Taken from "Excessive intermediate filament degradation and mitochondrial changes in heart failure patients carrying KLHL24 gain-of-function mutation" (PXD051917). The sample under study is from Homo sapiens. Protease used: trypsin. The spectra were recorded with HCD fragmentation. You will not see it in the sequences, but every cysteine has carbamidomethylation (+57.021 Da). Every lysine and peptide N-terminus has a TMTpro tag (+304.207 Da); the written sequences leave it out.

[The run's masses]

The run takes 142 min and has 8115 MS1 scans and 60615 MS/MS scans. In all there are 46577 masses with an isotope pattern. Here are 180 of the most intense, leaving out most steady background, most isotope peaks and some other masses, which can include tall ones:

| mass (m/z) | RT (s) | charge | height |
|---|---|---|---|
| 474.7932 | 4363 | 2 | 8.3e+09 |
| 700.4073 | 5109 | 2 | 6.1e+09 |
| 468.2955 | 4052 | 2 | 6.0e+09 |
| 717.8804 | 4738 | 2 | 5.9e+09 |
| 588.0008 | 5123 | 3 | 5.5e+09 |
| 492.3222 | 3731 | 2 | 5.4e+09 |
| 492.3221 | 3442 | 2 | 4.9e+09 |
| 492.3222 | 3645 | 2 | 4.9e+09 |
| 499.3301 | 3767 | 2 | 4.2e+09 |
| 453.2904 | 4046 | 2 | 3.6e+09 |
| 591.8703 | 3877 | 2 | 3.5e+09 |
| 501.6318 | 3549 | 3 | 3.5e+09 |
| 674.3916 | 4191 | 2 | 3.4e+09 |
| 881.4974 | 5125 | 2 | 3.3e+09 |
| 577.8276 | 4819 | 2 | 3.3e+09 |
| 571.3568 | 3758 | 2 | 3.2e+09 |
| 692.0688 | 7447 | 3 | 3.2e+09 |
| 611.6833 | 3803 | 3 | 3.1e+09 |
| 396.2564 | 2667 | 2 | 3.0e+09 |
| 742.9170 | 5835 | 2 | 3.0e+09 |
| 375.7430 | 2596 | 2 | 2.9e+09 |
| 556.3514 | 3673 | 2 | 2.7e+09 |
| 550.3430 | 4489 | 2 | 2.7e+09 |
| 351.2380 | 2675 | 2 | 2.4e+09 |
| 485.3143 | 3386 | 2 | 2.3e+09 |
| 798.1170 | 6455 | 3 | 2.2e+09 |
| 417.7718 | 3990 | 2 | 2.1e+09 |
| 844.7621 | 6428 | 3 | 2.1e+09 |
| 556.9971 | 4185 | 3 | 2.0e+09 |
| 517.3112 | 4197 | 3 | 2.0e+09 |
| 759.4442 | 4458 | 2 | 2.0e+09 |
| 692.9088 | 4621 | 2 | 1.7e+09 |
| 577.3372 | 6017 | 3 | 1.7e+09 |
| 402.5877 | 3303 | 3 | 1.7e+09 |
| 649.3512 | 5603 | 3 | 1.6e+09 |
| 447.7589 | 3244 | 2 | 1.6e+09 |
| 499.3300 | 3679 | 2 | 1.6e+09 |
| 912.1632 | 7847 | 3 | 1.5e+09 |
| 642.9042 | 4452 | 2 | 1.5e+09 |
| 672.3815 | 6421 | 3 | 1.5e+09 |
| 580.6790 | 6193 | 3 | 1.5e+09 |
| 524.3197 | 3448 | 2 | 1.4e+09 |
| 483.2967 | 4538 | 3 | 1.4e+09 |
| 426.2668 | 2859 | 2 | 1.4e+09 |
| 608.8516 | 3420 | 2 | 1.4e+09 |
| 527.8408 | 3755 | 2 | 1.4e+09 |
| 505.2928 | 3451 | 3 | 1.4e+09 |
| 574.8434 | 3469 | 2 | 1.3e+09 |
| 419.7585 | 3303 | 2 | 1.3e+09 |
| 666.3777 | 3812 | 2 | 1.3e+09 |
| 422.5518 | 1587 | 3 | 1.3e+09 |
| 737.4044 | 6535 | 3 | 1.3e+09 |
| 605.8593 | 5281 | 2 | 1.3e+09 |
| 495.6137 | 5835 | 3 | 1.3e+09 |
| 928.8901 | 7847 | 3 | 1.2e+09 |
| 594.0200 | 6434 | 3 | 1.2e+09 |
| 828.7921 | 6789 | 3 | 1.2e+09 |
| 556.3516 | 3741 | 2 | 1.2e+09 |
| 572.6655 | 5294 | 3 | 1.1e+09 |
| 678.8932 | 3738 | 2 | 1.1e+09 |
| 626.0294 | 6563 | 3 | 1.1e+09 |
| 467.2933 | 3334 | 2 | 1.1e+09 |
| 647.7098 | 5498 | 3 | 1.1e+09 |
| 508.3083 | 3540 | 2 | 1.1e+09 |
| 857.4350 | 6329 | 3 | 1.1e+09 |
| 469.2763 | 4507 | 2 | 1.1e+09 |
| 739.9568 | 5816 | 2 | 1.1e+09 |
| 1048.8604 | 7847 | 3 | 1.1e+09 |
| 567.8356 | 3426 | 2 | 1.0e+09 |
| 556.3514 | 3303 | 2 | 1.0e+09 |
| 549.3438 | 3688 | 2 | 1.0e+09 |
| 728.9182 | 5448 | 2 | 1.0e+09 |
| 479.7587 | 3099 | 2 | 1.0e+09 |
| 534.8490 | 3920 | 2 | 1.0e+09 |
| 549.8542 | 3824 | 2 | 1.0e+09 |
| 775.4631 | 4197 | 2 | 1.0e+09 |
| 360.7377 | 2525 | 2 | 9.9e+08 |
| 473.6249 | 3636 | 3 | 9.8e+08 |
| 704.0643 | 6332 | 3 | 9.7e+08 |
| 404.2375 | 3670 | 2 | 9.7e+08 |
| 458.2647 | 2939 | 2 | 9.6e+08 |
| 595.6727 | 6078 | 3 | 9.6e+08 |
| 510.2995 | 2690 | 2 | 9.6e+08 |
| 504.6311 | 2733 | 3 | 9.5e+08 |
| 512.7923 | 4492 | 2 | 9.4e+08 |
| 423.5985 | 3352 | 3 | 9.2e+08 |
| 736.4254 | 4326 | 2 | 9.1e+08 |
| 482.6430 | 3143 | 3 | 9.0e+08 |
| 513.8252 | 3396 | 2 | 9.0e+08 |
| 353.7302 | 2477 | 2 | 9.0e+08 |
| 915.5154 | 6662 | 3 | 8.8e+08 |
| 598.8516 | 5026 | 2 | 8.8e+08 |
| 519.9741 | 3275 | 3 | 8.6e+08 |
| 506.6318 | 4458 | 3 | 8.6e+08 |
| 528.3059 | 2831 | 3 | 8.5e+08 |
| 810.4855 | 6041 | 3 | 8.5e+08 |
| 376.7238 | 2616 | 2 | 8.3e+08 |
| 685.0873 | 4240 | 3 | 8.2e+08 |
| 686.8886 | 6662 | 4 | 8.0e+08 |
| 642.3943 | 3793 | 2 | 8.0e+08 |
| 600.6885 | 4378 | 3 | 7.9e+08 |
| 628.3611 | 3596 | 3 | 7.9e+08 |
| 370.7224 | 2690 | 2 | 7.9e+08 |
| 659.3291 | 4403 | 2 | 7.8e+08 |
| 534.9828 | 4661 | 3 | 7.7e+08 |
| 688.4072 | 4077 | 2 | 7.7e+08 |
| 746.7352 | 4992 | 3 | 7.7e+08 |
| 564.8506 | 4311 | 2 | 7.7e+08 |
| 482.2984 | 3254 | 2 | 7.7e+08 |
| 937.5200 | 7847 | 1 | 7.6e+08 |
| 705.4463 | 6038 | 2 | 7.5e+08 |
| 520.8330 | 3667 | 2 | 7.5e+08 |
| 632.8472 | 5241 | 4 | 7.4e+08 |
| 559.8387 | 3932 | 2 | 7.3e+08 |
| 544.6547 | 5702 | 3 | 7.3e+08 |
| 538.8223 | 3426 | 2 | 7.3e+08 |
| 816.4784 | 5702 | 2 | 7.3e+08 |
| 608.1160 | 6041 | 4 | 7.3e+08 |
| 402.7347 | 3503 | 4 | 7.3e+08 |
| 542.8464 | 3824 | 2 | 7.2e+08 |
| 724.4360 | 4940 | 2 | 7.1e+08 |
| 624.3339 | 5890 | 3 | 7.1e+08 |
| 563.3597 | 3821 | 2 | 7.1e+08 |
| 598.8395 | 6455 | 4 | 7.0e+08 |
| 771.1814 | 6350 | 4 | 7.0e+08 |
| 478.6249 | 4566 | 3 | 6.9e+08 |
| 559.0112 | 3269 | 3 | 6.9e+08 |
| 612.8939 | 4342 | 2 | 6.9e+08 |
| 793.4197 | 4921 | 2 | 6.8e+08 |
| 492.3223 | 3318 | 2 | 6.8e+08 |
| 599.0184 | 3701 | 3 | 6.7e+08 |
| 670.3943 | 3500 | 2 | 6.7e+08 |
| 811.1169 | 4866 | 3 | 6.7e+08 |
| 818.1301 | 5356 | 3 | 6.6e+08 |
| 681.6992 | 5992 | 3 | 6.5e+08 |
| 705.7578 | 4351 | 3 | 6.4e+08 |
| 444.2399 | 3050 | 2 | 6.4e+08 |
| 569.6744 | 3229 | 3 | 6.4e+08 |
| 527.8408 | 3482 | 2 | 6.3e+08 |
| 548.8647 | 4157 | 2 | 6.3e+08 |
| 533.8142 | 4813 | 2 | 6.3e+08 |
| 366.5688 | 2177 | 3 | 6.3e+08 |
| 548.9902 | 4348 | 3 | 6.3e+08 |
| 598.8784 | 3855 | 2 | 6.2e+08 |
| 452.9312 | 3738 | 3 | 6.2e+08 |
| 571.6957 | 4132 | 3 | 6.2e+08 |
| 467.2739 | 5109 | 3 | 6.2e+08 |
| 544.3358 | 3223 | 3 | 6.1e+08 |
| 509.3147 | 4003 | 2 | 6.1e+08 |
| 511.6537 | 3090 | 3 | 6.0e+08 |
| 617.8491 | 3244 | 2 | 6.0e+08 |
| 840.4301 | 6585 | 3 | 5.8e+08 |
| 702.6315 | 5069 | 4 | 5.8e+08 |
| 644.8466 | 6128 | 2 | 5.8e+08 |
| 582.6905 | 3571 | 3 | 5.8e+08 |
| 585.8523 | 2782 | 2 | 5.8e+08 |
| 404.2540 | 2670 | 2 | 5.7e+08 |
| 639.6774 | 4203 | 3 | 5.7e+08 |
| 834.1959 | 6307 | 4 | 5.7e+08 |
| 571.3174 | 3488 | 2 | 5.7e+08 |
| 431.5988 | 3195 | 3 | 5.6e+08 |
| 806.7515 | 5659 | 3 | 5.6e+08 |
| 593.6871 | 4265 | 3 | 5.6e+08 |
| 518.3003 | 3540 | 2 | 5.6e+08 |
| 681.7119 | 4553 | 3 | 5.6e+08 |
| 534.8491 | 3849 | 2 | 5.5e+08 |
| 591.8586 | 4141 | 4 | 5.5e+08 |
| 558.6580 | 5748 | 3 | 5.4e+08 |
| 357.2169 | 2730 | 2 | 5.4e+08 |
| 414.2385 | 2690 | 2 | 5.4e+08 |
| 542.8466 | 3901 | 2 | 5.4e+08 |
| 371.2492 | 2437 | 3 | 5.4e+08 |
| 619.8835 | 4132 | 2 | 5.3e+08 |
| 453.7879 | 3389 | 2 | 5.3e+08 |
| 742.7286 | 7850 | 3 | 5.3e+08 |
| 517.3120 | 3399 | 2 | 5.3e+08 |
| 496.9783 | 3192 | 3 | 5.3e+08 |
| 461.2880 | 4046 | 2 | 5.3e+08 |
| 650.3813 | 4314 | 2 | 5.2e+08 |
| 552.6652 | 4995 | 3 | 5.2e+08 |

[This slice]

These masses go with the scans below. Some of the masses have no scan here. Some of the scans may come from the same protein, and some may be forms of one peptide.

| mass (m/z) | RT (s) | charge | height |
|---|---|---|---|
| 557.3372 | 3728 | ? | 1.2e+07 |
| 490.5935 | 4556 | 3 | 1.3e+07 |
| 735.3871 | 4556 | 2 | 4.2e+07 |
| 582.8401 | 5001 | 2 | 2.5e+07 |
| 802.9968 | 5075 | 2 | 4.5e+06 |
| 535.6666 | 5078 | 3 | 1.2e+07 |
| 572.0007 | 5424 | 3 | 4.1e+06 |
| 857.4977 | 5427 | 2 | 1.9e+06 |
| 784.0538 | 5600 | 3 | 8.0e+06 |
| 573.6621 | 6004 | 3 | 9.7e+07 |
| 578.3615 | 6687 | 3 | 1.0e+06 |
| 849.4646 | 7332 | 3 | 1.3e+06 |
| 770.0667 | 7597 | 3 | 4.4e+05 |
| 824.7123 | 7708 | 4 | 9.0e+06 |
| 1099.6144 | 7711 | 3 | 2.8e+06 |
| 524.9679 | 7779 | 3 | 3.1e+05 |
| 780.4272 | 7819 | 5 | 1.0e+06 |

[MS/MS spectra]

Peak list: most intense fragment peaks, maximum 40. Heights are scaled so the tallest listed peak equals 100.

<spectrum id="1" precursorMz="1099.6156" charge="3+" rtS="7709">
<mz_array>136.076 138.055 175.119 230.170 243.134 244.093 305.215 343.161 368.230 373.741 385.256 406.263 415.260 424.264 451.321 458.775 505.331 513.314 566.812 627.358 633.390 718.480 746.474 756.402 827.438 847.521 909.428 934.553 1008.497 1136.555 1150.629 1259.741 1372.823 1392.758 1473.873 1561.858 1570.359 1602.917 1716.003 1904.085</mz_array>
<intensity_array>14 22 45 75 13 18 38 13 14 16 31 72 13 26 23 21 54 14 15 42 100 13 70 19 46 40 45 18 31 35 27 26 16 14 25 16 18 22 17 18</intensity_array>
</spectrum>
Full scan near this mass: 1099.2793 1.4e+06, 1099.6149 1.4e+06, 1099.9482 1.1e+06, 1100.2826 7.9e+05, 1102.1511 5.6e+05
Annotated peaks: [(175.119, "y1+"), (243.134, "internal EL"), (244.093, "internal EN"), (305.215, "tag ion"), (368.230, "y3-NH3+"), (385.256, "y3+"), (406.263, "b1+"), (505.331, "b2+"), (513.314, "y4+"), (627.358, "y5+"), (633.390, "b3+"), (718.480, "a4+"), (746.474, "b4+"), (756.402, "y6+"), (827.438, "y7+"), (847.521, "b5+"), (934.553, "b6+"), (1150.629, "b8+"), (1259.741, "y8+"), (1372.823, "y9+"), (1392.758, "b10+"), (1473.873, "y10+"), (1602.917, "y11+"), (1716.003, "y12+"), (1904.085, "y14+")]
Matches:
1. TVQLTSSELESTLETLKAENQPIR isolated at M+1 [almost certain, 99%]

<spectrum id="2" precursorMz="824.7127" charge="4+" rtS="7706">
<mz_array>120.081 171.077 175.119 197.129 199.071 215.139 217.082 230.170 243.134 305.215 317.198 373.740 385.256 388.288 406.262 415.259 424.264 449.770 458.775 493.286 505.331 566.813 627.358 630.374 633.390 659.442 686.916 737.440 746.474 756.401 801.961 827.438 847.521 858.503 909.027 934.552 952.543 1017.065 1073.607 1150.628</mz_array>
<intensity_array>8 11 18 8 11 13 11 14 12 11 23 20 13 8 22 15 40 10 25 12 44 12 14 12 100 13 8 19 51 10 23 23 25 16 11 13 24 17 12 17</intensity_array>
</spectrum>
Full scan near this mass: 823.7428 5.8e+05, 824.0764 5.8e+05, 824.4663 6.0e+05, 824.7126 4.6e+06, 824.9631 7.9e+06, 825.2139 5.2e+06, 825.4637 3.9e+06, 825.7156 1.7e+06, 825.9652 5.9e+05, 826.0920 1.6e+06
Annotated peaks: [(175.119, "y1+"), (197.129, "internal LT-H2O"), (199.071, "internal SE-H2O"), (215.139, "internal LT"), (217.082, "internal SE"), (243.134, "internal EL"), (305.215, "tag ion"), (385.256, "y3+"), (406.262, "b1+"), (505.331, "b2+"), (627.358, "y5+"), (630.374, "y8++"), (633.390, "b3+"), (686.916, "y9++"), (737.440, "y10++"), (746.474, "b4+"), (756.401, "y6+"), (801.961, "y11++"), (827.438, "y7+"), (847.521, "b5+"), (858.503, "y12++"), (909.027, "y13++"), (934.552, "b6+"), (952.543, "y14++"), (1017.065, "y15++"), (1073.607, "y16++"), (1150.628, "b8+")]
Matches:
1. TVQLTSSELESTLETLKAENQPIR [almost certain, 99%]

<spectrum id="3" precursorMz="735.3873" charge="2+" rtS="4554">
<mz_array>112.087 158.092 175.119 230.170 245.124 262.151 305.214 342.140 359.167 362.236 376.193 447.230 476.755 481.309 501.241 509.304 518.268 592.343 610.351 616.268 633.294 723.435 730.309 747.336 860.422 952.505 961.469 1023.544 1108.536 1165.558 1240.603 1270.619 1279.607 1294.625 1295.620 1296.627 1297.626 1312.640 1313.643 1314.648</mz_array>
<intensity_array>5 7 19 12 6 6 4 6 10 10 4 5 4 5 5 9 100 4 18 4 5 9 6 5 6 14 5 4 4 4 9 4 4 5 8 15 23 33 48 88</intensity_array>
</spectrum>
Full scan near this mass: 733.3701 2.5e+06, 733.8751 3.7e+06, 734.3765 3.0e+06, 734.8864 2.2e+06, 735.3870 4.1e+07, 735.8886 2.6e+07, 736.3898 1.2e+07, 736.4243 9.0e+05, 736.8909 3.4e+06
Annotated peaks: [(112.087, "imm R-NH3"), (158.092, "y1-NH3+"), (175.119, "y1+"), (245.124, "y2-NH3+"), (262.151, "y2+"), (305.214, "tag ion"), (359.167, "y3-NH3+"), (362.236, "b1+"), (376.193, "y3+"), (447.230, "y4+"), (481.309, "a2+"), (501.241, "y5-NH3+"), (509.304, "b2+"), (518.268, "y5+"), (592.343, "b3-H2O+"), (610.351, "b3+"), (616.268, "y6-NH3+"), (633.294, "y6+"), (723.435, "b4+"), (730.309, "y7-NH3+"), (747.336, "y7+"), (860.422, "y8+"), (952.505, "b6+"), (961.469, "y9+"), (1023.544, "b7+"), (1108.536, "y10+")]
Matches:
1. GFTLNDAANSR [almost certain, 99%]

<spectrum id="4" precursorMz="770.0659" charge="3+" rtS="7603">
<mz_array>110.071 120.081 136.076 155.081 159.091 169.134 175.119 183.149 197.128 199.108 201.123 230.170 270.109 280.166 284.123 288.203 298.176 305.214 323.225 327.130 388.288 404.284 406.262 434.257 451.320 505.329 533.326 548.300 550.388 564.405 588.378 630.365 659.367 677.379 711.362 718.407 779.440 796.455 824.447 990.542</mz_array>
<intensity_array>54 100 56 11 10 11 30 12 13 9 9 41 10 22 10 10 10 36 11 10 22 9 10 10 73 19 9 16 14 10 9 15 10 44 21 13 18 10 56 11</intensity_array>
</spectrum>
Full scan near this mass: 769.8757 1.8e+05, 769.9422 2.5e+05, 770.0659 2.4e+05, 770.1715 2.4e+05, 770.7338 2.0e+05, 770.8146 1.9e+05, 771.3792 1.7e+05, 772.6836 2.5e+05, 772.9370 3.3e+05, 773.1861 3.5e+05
Annotated peaks: [(120.081, "imm F"), (136.076, "imm Y"), (175.119, "y1+"), (305.214, "tag ion"), (406.262, "a1+"), (434.257, "b1+"), (548.300, "b2+"), (711.362, "b3+"), (779.440, "y7+"), (796.455, "a4+"), (824.447, "b4+")]
Matches:
1. ENYLSEQDFVSVFGITR [highly likely, 90%]

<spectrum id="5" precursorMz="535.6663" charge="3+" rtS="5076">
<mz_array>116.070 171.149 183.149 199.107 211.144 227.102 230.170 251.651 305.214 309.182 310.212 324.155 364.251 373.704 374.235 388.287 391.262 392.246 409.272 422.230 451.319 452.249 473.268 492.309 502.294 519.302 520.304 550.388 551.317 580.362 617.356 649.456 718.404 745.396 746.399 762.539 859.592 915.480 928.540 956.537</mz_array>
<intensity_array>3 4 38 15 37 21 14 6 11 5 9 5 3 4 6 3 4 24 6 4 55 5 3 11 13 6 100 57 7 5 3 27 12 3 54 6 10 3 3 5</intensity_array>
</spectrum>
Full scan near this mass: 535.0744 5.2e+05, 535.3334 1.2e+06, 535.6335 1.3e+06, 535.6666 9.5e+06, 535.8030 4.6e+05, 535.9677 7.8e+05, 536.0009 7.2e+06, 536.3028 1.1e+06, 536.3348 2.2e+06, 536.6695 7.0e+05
Annotated peaks: [(183.149, "internal PL-CO"), (199.107, "internal PE-CO"), (211.144, "internal PL"), (227.102, "internal PE"), (305.214, "tag ion"), (310.212, "internal PLV"), (324.155, "internal PEP"), (364.251, "a1+"), (392.246, "b1+"), (451.319, "y1+"), (492.309, "a2+"), (502.294, "b2-H2O+"), (520.304, "b2+"), (550.388, "y2+"), (617.356, "b3+"), (649.456, "y3+"), (718.404, "a4+"), (746.399, "b4+"), (762.539, "y4+"), (859.592, "y5+"), (928.540, "a6+"), (956.537, "b6+")]
Matches:
1. SQPEPLVVK [almost certain, 99%]

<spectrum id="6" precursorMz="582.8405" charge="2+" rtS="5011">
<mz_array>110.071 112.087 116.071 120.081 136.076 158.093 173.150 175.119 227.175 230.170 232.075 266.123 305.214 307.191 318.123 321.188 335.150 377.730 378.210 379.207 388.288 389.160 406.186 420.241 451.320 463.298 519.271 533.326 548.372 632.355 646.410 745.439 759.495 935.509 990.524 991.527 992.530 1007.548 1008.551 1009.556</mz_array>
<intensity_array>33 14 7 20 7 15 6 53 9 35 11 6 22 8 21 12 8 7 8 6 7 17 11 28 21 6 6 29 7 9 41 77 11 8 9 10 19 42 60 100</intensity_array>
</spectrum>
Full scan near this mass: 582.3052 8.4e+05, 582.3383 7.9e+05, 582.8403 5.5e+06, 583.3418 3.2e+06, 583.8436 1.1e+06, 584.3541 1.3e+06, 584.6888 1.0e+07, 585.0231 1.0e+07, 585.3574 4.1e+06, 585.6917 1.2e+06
Annotated peaks: [(112.087, "imm R-NH3"), (158.093, "y1-NH3+"), (175.119, "y1+"), (305.214, "tag ion"), (318.123, "y2-NH3+"), (335.150, "y2+"), (389.160, "y3-NH3+"), (406.186, "y3+"), (420.241, "b1+"), (519.271, "y4+"), (533.326, "b2+"), (632.355, "y5+"), (646.410, "b3+"), (745.439, "y6+"), (759.495, "b4+")]
Matches:
1. DILIACR [almost certain, 99%]

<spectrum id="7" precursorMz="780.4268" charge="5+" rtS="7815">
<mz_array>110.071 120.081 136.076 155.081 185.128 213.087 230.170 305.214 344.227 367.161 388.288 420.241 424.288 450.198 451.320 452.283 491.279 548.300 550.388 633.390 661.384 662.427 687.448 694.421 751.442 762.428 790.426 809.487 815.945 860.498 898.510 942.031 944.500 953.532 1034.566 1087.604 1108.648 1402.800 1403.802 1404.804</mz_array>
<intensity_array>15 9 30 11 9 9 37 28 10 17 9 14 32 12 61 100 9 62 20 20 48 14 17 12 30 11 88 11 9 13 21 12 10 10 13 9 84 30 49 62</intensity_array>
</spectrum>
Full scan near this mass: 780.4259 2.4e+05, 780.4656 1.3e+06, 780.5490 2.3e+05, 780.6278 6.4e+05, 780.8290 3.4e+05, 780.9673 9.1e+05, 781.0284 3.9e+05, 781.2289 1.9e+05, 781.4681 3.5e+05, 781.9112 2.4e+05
Annotated peaks: [(110.071, "imm H"), (136.076, "imm Y"), (155.081, "internal PG"), (185.128, "internal LA"), (213.087, "internal PD"), (305.214, "tag ion"), (344.227, "y3++"), (367.161, "internal PGPD"), (420.241, "b1+"), (451.320, "y1+"), (491.279, "b2+"), (548.300, "b3+"), (550.388, "y2+"), (633.390, "a4+"), (661.384, "b4+"), (687.448, "y3+"), (762.428, "a5+"), (790.426, "b5+"), (860.498, "y10++"), (942.031, "y11++"), (944.500, "b7+"), (1034.566, "y13++"), (1087.604, "y7+")]
Matches:
1. DAGIEPGPDTYLALLNAYAEKGDIDHVK [highly likely, 90%]
Looks chimeric with: FPLFGGWK/2 at m/z 780.47, with y3+ 694.421, y4+ 751.442, b4+ 809.487, y5+ 898.510, y7+ 1108.648

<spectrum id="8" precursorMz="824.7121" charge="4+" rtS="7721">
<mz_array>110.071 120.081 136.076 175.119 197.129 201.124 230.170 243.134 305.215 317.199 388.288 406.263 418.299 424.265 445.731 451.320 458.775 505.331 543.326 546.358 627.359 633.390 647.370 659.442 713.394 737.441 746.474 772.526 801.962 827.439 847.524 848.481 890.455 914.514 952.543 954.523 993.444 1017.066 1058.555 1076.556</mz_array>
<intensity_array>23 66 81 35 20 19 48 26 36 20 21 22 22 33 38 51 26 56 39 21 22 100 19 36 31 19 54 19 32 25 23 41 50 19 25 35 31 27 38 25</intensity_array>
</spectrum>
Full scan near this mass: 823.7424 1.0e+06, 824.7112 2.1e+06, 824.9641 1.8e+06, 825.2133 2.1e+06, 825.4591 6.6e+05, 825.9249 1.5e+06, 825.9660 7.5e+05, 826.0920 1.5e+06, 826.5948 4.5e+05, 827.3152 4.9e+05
The same precursor as scan 2 and at about the same time. Recurring here: that scan's b5+, y1+, y5+, y7+, y10++, y11++, y14++ and y15++.
Annotated peaks: [(175.119, "y1+"), (305.215, "tag ion"), (406.263, "b1+"), (505.331, "b2+"), (627.359, "y5+"), (633.390, "b3+"), (737.441, "y10++"), (746.474, "b4+"), (801.962, "y11++"), (827.439, "y7+"), (847.524, "b5+"), (952.543, "y14++"), (1017.066, "y15++")]
Matches:
1. TVQLTSSELESTLETLKAENQPIR [almost certain, 99%]
Looks chimeric with: GLAILSETEFLSCANDASIR/3 at m/z 824.43, with b3+ 546.358, b4+ 659.442, b5+ 772.526, y9+ 993.444

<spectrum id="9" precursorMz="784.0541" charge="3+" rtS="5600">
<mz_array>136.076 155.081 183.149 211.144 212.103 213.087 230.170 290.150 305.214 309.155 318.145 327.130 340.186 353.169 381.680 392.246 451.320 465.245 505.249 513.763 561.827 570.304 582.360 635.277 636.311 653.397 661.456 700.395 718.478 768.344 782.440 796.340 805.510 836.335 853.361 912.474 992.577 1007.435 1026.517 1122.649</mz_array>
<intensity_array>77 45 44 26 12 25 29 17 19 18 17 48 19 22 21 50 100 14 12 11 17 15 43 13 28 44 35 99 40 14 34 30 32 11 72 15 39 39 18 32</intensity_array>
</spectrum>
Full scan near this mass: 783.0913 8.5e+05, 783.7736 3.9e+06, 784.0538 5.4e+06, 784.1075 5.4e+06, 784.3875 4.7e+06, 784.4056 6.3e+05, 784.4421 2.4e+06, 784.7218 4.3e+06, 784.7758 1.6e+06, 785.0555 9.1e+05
Annotated peaks: [(136.076, "imm Y"), (155.081, "internal GP"), (183.149, "internal PL-CO"), (211.144, "internal PL"), (212.103, "internal GPG"), (305.214, "tag ion"), (318.145, "internal PGY"), (340.186, "internal PLE"), (451.320, "y1+"), (465.245, "b1+"), (582.360, "y2+"), (636.311, "b3+"), (653.397, "y3+"), (768.344, "a4+"), (782.440, "y4+"), (796.340, "b4+"), (836.335, "b5-NH3+"), (853.361, "b5+"), (992.577, "y6+"), (1007.435, "b7+")]
Matches:
1. CGNCGPGYSTPLEAMK [almost certain, 99%]

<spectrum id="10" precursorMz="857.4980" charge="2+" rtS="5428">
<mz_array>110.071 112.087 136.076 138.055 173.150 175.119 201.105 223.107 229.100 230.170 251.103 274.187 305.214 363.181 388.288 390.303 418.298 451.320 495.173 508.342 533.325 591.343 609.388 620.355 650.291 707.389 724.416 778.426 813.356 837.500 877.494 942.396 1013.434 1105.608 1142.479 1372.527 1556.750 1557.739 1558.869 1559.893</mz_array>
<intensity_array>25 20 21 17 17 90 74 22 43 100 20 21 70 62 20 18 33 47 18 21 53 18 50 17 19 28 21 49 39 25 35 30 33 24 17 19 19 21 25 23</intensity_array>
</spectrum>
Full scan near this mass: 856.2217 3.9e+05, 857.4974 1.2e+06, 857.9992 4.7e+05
Annotated peaks: [(305.214, "tag ion"), (390.303, "a1+"), (418.298, "b1+"), (451.320, "y1+"), (508.342, "y2+"), (533.325, "b2+"), (591.343, "y9++"), (609.388, "y3+"), (620.355, "b3+"), (707.389, "b4+"), (724.416, "y4+"), (778.426, "b5+"), (837.500, "y5+"), (877.494, "b6+"), (1105.608, "b8+")]
Matches:
1. LDSSAVLDTGK [almost certain, 99%]

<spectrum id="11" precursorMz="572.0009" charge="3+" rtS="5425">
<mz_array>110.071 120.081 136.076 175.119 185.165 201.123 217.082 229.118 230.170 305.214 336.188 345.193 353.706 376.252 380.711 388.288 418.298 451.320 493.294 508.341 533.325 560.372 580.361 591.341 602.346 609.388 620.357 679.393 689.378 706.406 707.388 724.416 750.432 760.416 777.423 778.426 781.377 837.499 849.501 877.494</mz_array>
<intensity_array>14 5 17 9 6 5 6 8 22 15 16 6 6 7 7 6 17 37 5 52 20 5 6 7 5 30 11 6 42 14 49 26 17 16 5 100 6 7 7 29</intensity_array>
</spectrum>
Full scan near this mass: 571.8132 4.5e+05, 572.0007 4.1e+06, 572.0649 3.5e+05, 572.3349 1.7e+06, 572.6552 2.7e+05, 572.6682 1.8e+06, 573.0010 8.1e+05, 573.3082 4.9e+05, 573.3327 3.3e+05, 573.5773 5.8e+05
The same neutral mass as scan 10, in a different charge state and at about the same time. Recurring here: scan 10's b5+, b6+, y1+, y2+, y3+, y4+, y5+ and y9++.
Annotated peaks: [(201.123, "internal LD-CO"), (217.082, "internal DT"), (229.118, "internal LD"), (305.214, "tag ion"), (353.706, "y4-H2O++"), (418.298, "b1+"), (451.320, "y1+"), (508.341, "y2+"), (533.325, "b2+"), (591.341, "y9++"), (602.346, "b3-H2O+"), (609.388, "y3+"), (620.357, "b3+"), (679.393, "a4+"), (689.378, "b4-H2O+"), (706.406, "y4-H2O+"), (707.388, "b4+"), (724.416, "y4+"), (750.432, "a5+"), (760.416, "b5-H2O+"), (778.426, "b5+"), (837.499, "y5+"), (849.501, "a6+"), (877.494, "b6+")]
Matches:
1. LDSSAVLDTGK [almost certain, 99%]

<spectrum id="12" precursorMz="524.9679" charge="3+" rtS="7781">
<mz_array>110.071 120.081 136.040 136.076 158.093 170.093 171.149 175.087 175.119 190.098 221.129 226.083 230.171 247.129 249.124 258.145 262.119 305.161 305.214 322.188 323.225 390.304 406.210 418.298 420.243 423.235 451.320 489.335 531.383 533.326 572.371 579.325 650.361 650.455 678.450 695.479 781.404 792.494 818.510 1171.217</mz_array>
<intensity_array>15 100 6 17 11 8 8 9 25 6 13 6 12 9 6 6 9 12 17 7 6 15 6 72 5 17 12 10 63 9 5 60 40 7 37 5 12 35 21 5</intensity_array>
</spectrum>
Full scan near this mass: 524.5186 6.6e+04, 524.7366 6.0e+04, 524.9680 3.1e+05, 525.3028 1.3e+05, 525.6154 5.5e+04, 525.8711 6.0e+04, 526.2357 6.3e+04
Annotated peaks: [(120.081, "imm F"), (158.093, "y1-NH3+"), (175.119, "y1+"), (221.129, "internal TF-CO"), (249.124, "internal TF"), (258.145, "internal GVT"), (262.119, "internal FN"), (305.161, "y2-NH3+"), (305.214, "tag ion"), (322.188, "y2+"), (390.304, "a1+"), (406.210, "y3-NH3+"), (418.298, "b1+"), (423.235, "y3+"), (531.383, "b2+"), (579.325, "y5+"), (650.361, "y6+"), (650.455, "a3+"), (678.450, "b3+"), (781.404, "y7+"), (792.494, "b4+")]
Matches:
1. LLFNMAGVTFR [almost certain, 99%]

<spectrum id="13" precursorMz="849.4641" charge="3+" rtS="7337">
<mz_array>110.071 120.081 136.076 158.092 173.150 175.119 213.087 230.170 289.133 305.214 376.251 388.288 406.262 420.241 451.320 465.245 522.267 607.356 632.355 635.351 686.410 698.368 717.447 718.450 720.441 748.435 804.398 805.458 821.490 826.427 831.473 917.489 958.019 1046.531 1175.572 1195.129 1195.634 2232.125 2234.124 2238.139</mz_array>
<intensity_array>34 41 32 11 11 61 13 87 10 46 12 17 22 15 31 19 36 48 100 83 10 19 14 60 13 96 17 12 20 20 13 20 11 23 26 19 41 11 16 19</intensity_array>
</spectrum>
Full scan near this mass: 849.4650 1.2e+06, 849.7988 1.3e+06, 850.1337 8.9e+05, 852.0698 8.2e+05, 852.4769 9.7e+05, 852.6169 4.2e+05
Annotated peaks: [(136.076, "imm Y"), (158.092, "y1-NH3+"), (175.119, "y1+"), (289.133, "y2-NH3+"), (305.214, "tag ion"), (406.262, "b1+"), (632.355, "y6+"), (686.410, "b6++"), (698.368, "b3+"), (804.398, "y8+"), (826.427, "b4+"), (917.489, "y9+"), (958.019, "b11++"), (1046.531, "y10+"), (1175.572, "y11+")]
Matches:
1. TYEQLKEELGDAAAIMR [almost certain, 99%]

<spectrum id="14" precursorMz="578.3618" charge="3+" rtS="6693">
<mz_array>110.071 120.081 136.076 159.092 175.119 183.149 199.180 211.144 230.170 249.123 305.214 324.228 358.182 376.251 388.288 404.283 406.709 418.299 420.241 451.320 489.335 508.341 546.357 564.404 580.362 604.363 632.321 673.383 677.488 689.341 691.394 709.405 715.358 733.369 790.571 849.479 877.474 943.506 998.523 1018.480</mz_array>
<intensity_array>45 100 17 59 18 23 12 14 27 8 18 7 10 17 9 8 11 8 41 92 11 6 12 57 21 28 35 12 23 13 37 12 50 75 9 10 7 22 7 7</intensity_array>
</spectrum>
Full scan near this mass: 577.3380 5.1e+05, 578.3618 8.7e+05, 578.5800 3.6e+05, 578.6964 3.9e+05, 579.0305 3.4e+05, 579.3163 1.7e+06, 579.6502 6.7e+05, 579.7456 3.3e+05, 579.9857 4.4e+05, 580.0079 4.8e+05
Annotated peaks: [(183.149, "internal PI-CO"), (211.144, "internal PI"), (305.214, "tag ion"), (324.228, "internal PIL"), (420.241, "b1+"), (451.320, "y1+"), (564.404, "y2+"), (632.321, "b3+"), (677.488, "y3+"), (715.358, "b4-H2O+"), (733.369, "b4+"), (790.571, "y4+"), (943.506, "b6+")]
Matches:
1. DPDTPILIIK [almost certain, 99%]

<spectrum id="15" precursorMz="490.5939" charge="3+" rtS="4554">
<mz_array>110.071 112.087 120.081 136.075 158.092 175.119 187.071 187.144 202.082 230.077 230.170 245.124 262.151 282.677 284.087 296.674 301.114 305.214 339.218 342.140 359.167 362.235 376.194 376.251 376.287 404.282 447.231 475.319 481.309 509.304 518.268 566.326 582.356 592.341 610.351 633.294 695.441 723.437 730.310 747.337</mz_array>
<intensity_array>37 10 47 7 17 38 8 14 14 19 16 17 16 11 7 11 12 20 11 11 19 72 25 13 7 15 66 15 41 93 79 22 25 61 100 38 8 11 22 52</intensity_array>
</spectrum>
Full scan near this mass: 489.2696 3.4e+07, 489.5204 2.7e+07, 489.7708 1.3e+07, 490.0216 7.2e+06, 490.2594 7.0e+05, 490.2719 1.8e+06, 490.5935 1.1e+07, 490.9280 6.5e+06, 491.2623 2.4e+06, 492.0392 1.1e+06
The same neutral mass as scan 3, at another charge and at about the same time. The peaks in common include scan 3's b4+, y1+, y2+, y3+, y4+, y5+, y6+ and y7+.
Annotated peaks: [(112.087, "imm R-NH3"), (120.081, "imm F"), (158.092, "y1-NH3+"), (175.119, "y1+"), (187.071, "internal DA"), (202.082, "internal NS"), (230.077, "internal ND"), (245.124, "y2-NH3+"), (262.151, "y2+"), (301.114, "internal NDA"), (305.214, "tag ion"), (359.167, "y3-NH3+"), (362.235, "b1+"), (376.194, "y3+"), (447.231, "y4+"), (481.309, "a2+"), (509.304, "b2+"), (518.268, "y5+"), (582.356, "a3+"), (592.341, "b3-H2O+"), (610.351, "b3+"), (633.294, "y6+"), (695.441, "a4+"), (723.437, "b4+"), (730.310, "y7-NH3+"), (747.337, "y7+")]
Matches:
1. GFTLNDAANSR [almost certain, 99%]

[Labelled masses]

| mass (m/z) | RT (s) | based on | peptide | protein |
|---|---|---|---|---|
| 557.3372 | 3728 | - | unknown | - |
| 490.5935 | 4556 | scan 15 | GFTLNDAANSR | LRPPRC |
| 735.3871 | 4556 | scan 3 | GFTLNDAANSR | LRPPRC |
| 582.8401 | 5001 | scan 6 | DILIACR | LRPPRC |
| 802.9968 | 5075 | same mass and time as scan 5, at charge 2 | SQPEPLVVK | SELENBP1 |
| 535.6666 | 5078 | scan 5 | SQPEPLVVK | SELENBP1 |
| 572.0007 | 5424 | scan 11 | LDSSAVLDTGK | LRPPRC |
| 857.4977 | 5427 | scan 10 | LDSSAVLDTGK | LRPPRC |
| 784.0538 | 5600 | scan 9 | CGNCGPGYSTPLEAMK | SELENBP1 |
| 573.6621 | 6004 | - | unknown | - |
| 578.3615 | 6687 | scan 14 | DPDTPILIIK | AVIL |
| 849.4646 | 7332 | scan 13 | TYEQLKEELGDAAAIMR | AVIL |
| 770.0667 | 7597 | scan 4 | ENYLSEQDFVSVFGITR | AVIL |
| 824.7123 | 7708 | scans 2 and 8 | TVQLTSSELESTLETLKAENQPIR | LRPPRC |
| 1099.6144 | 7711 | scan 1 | TVQLTSSELESTLETLKAENQPIR isolated at M+1 | LRPPRC |
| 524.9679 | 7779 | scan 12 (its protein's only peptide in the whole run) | LLFNMAGVTFR | DCTD (rests on one peptide) |
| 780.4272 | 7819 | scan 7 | DAGIEPGPDTYLALLNAYAEKGDIDHVK | LRPPRC |

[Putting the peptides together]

- Scans 1, 2, 3, 6, 7, 8, 10, 11 and 15: 5 peptides of Leucine-rich PPR motif-containing protein, mitochondrial (LRPPRC, P42704). These scans cover residues 260-287, 656-679, 740-750, 1038-1044 and 1099-1109 of its 1394 residues.
- Scans 4, 13 and 14: 3 peptides of Advillin (AVIL, O75366). These scans cover residues 687-696, 721-737 and 782-798 of its 819 residues.
- Scans 5 and 9: 2 peptides of Methanethiol oxidase (SELENBP1, Q13228). These scans cover residues 5-20 and 371-379 of its 472 residues.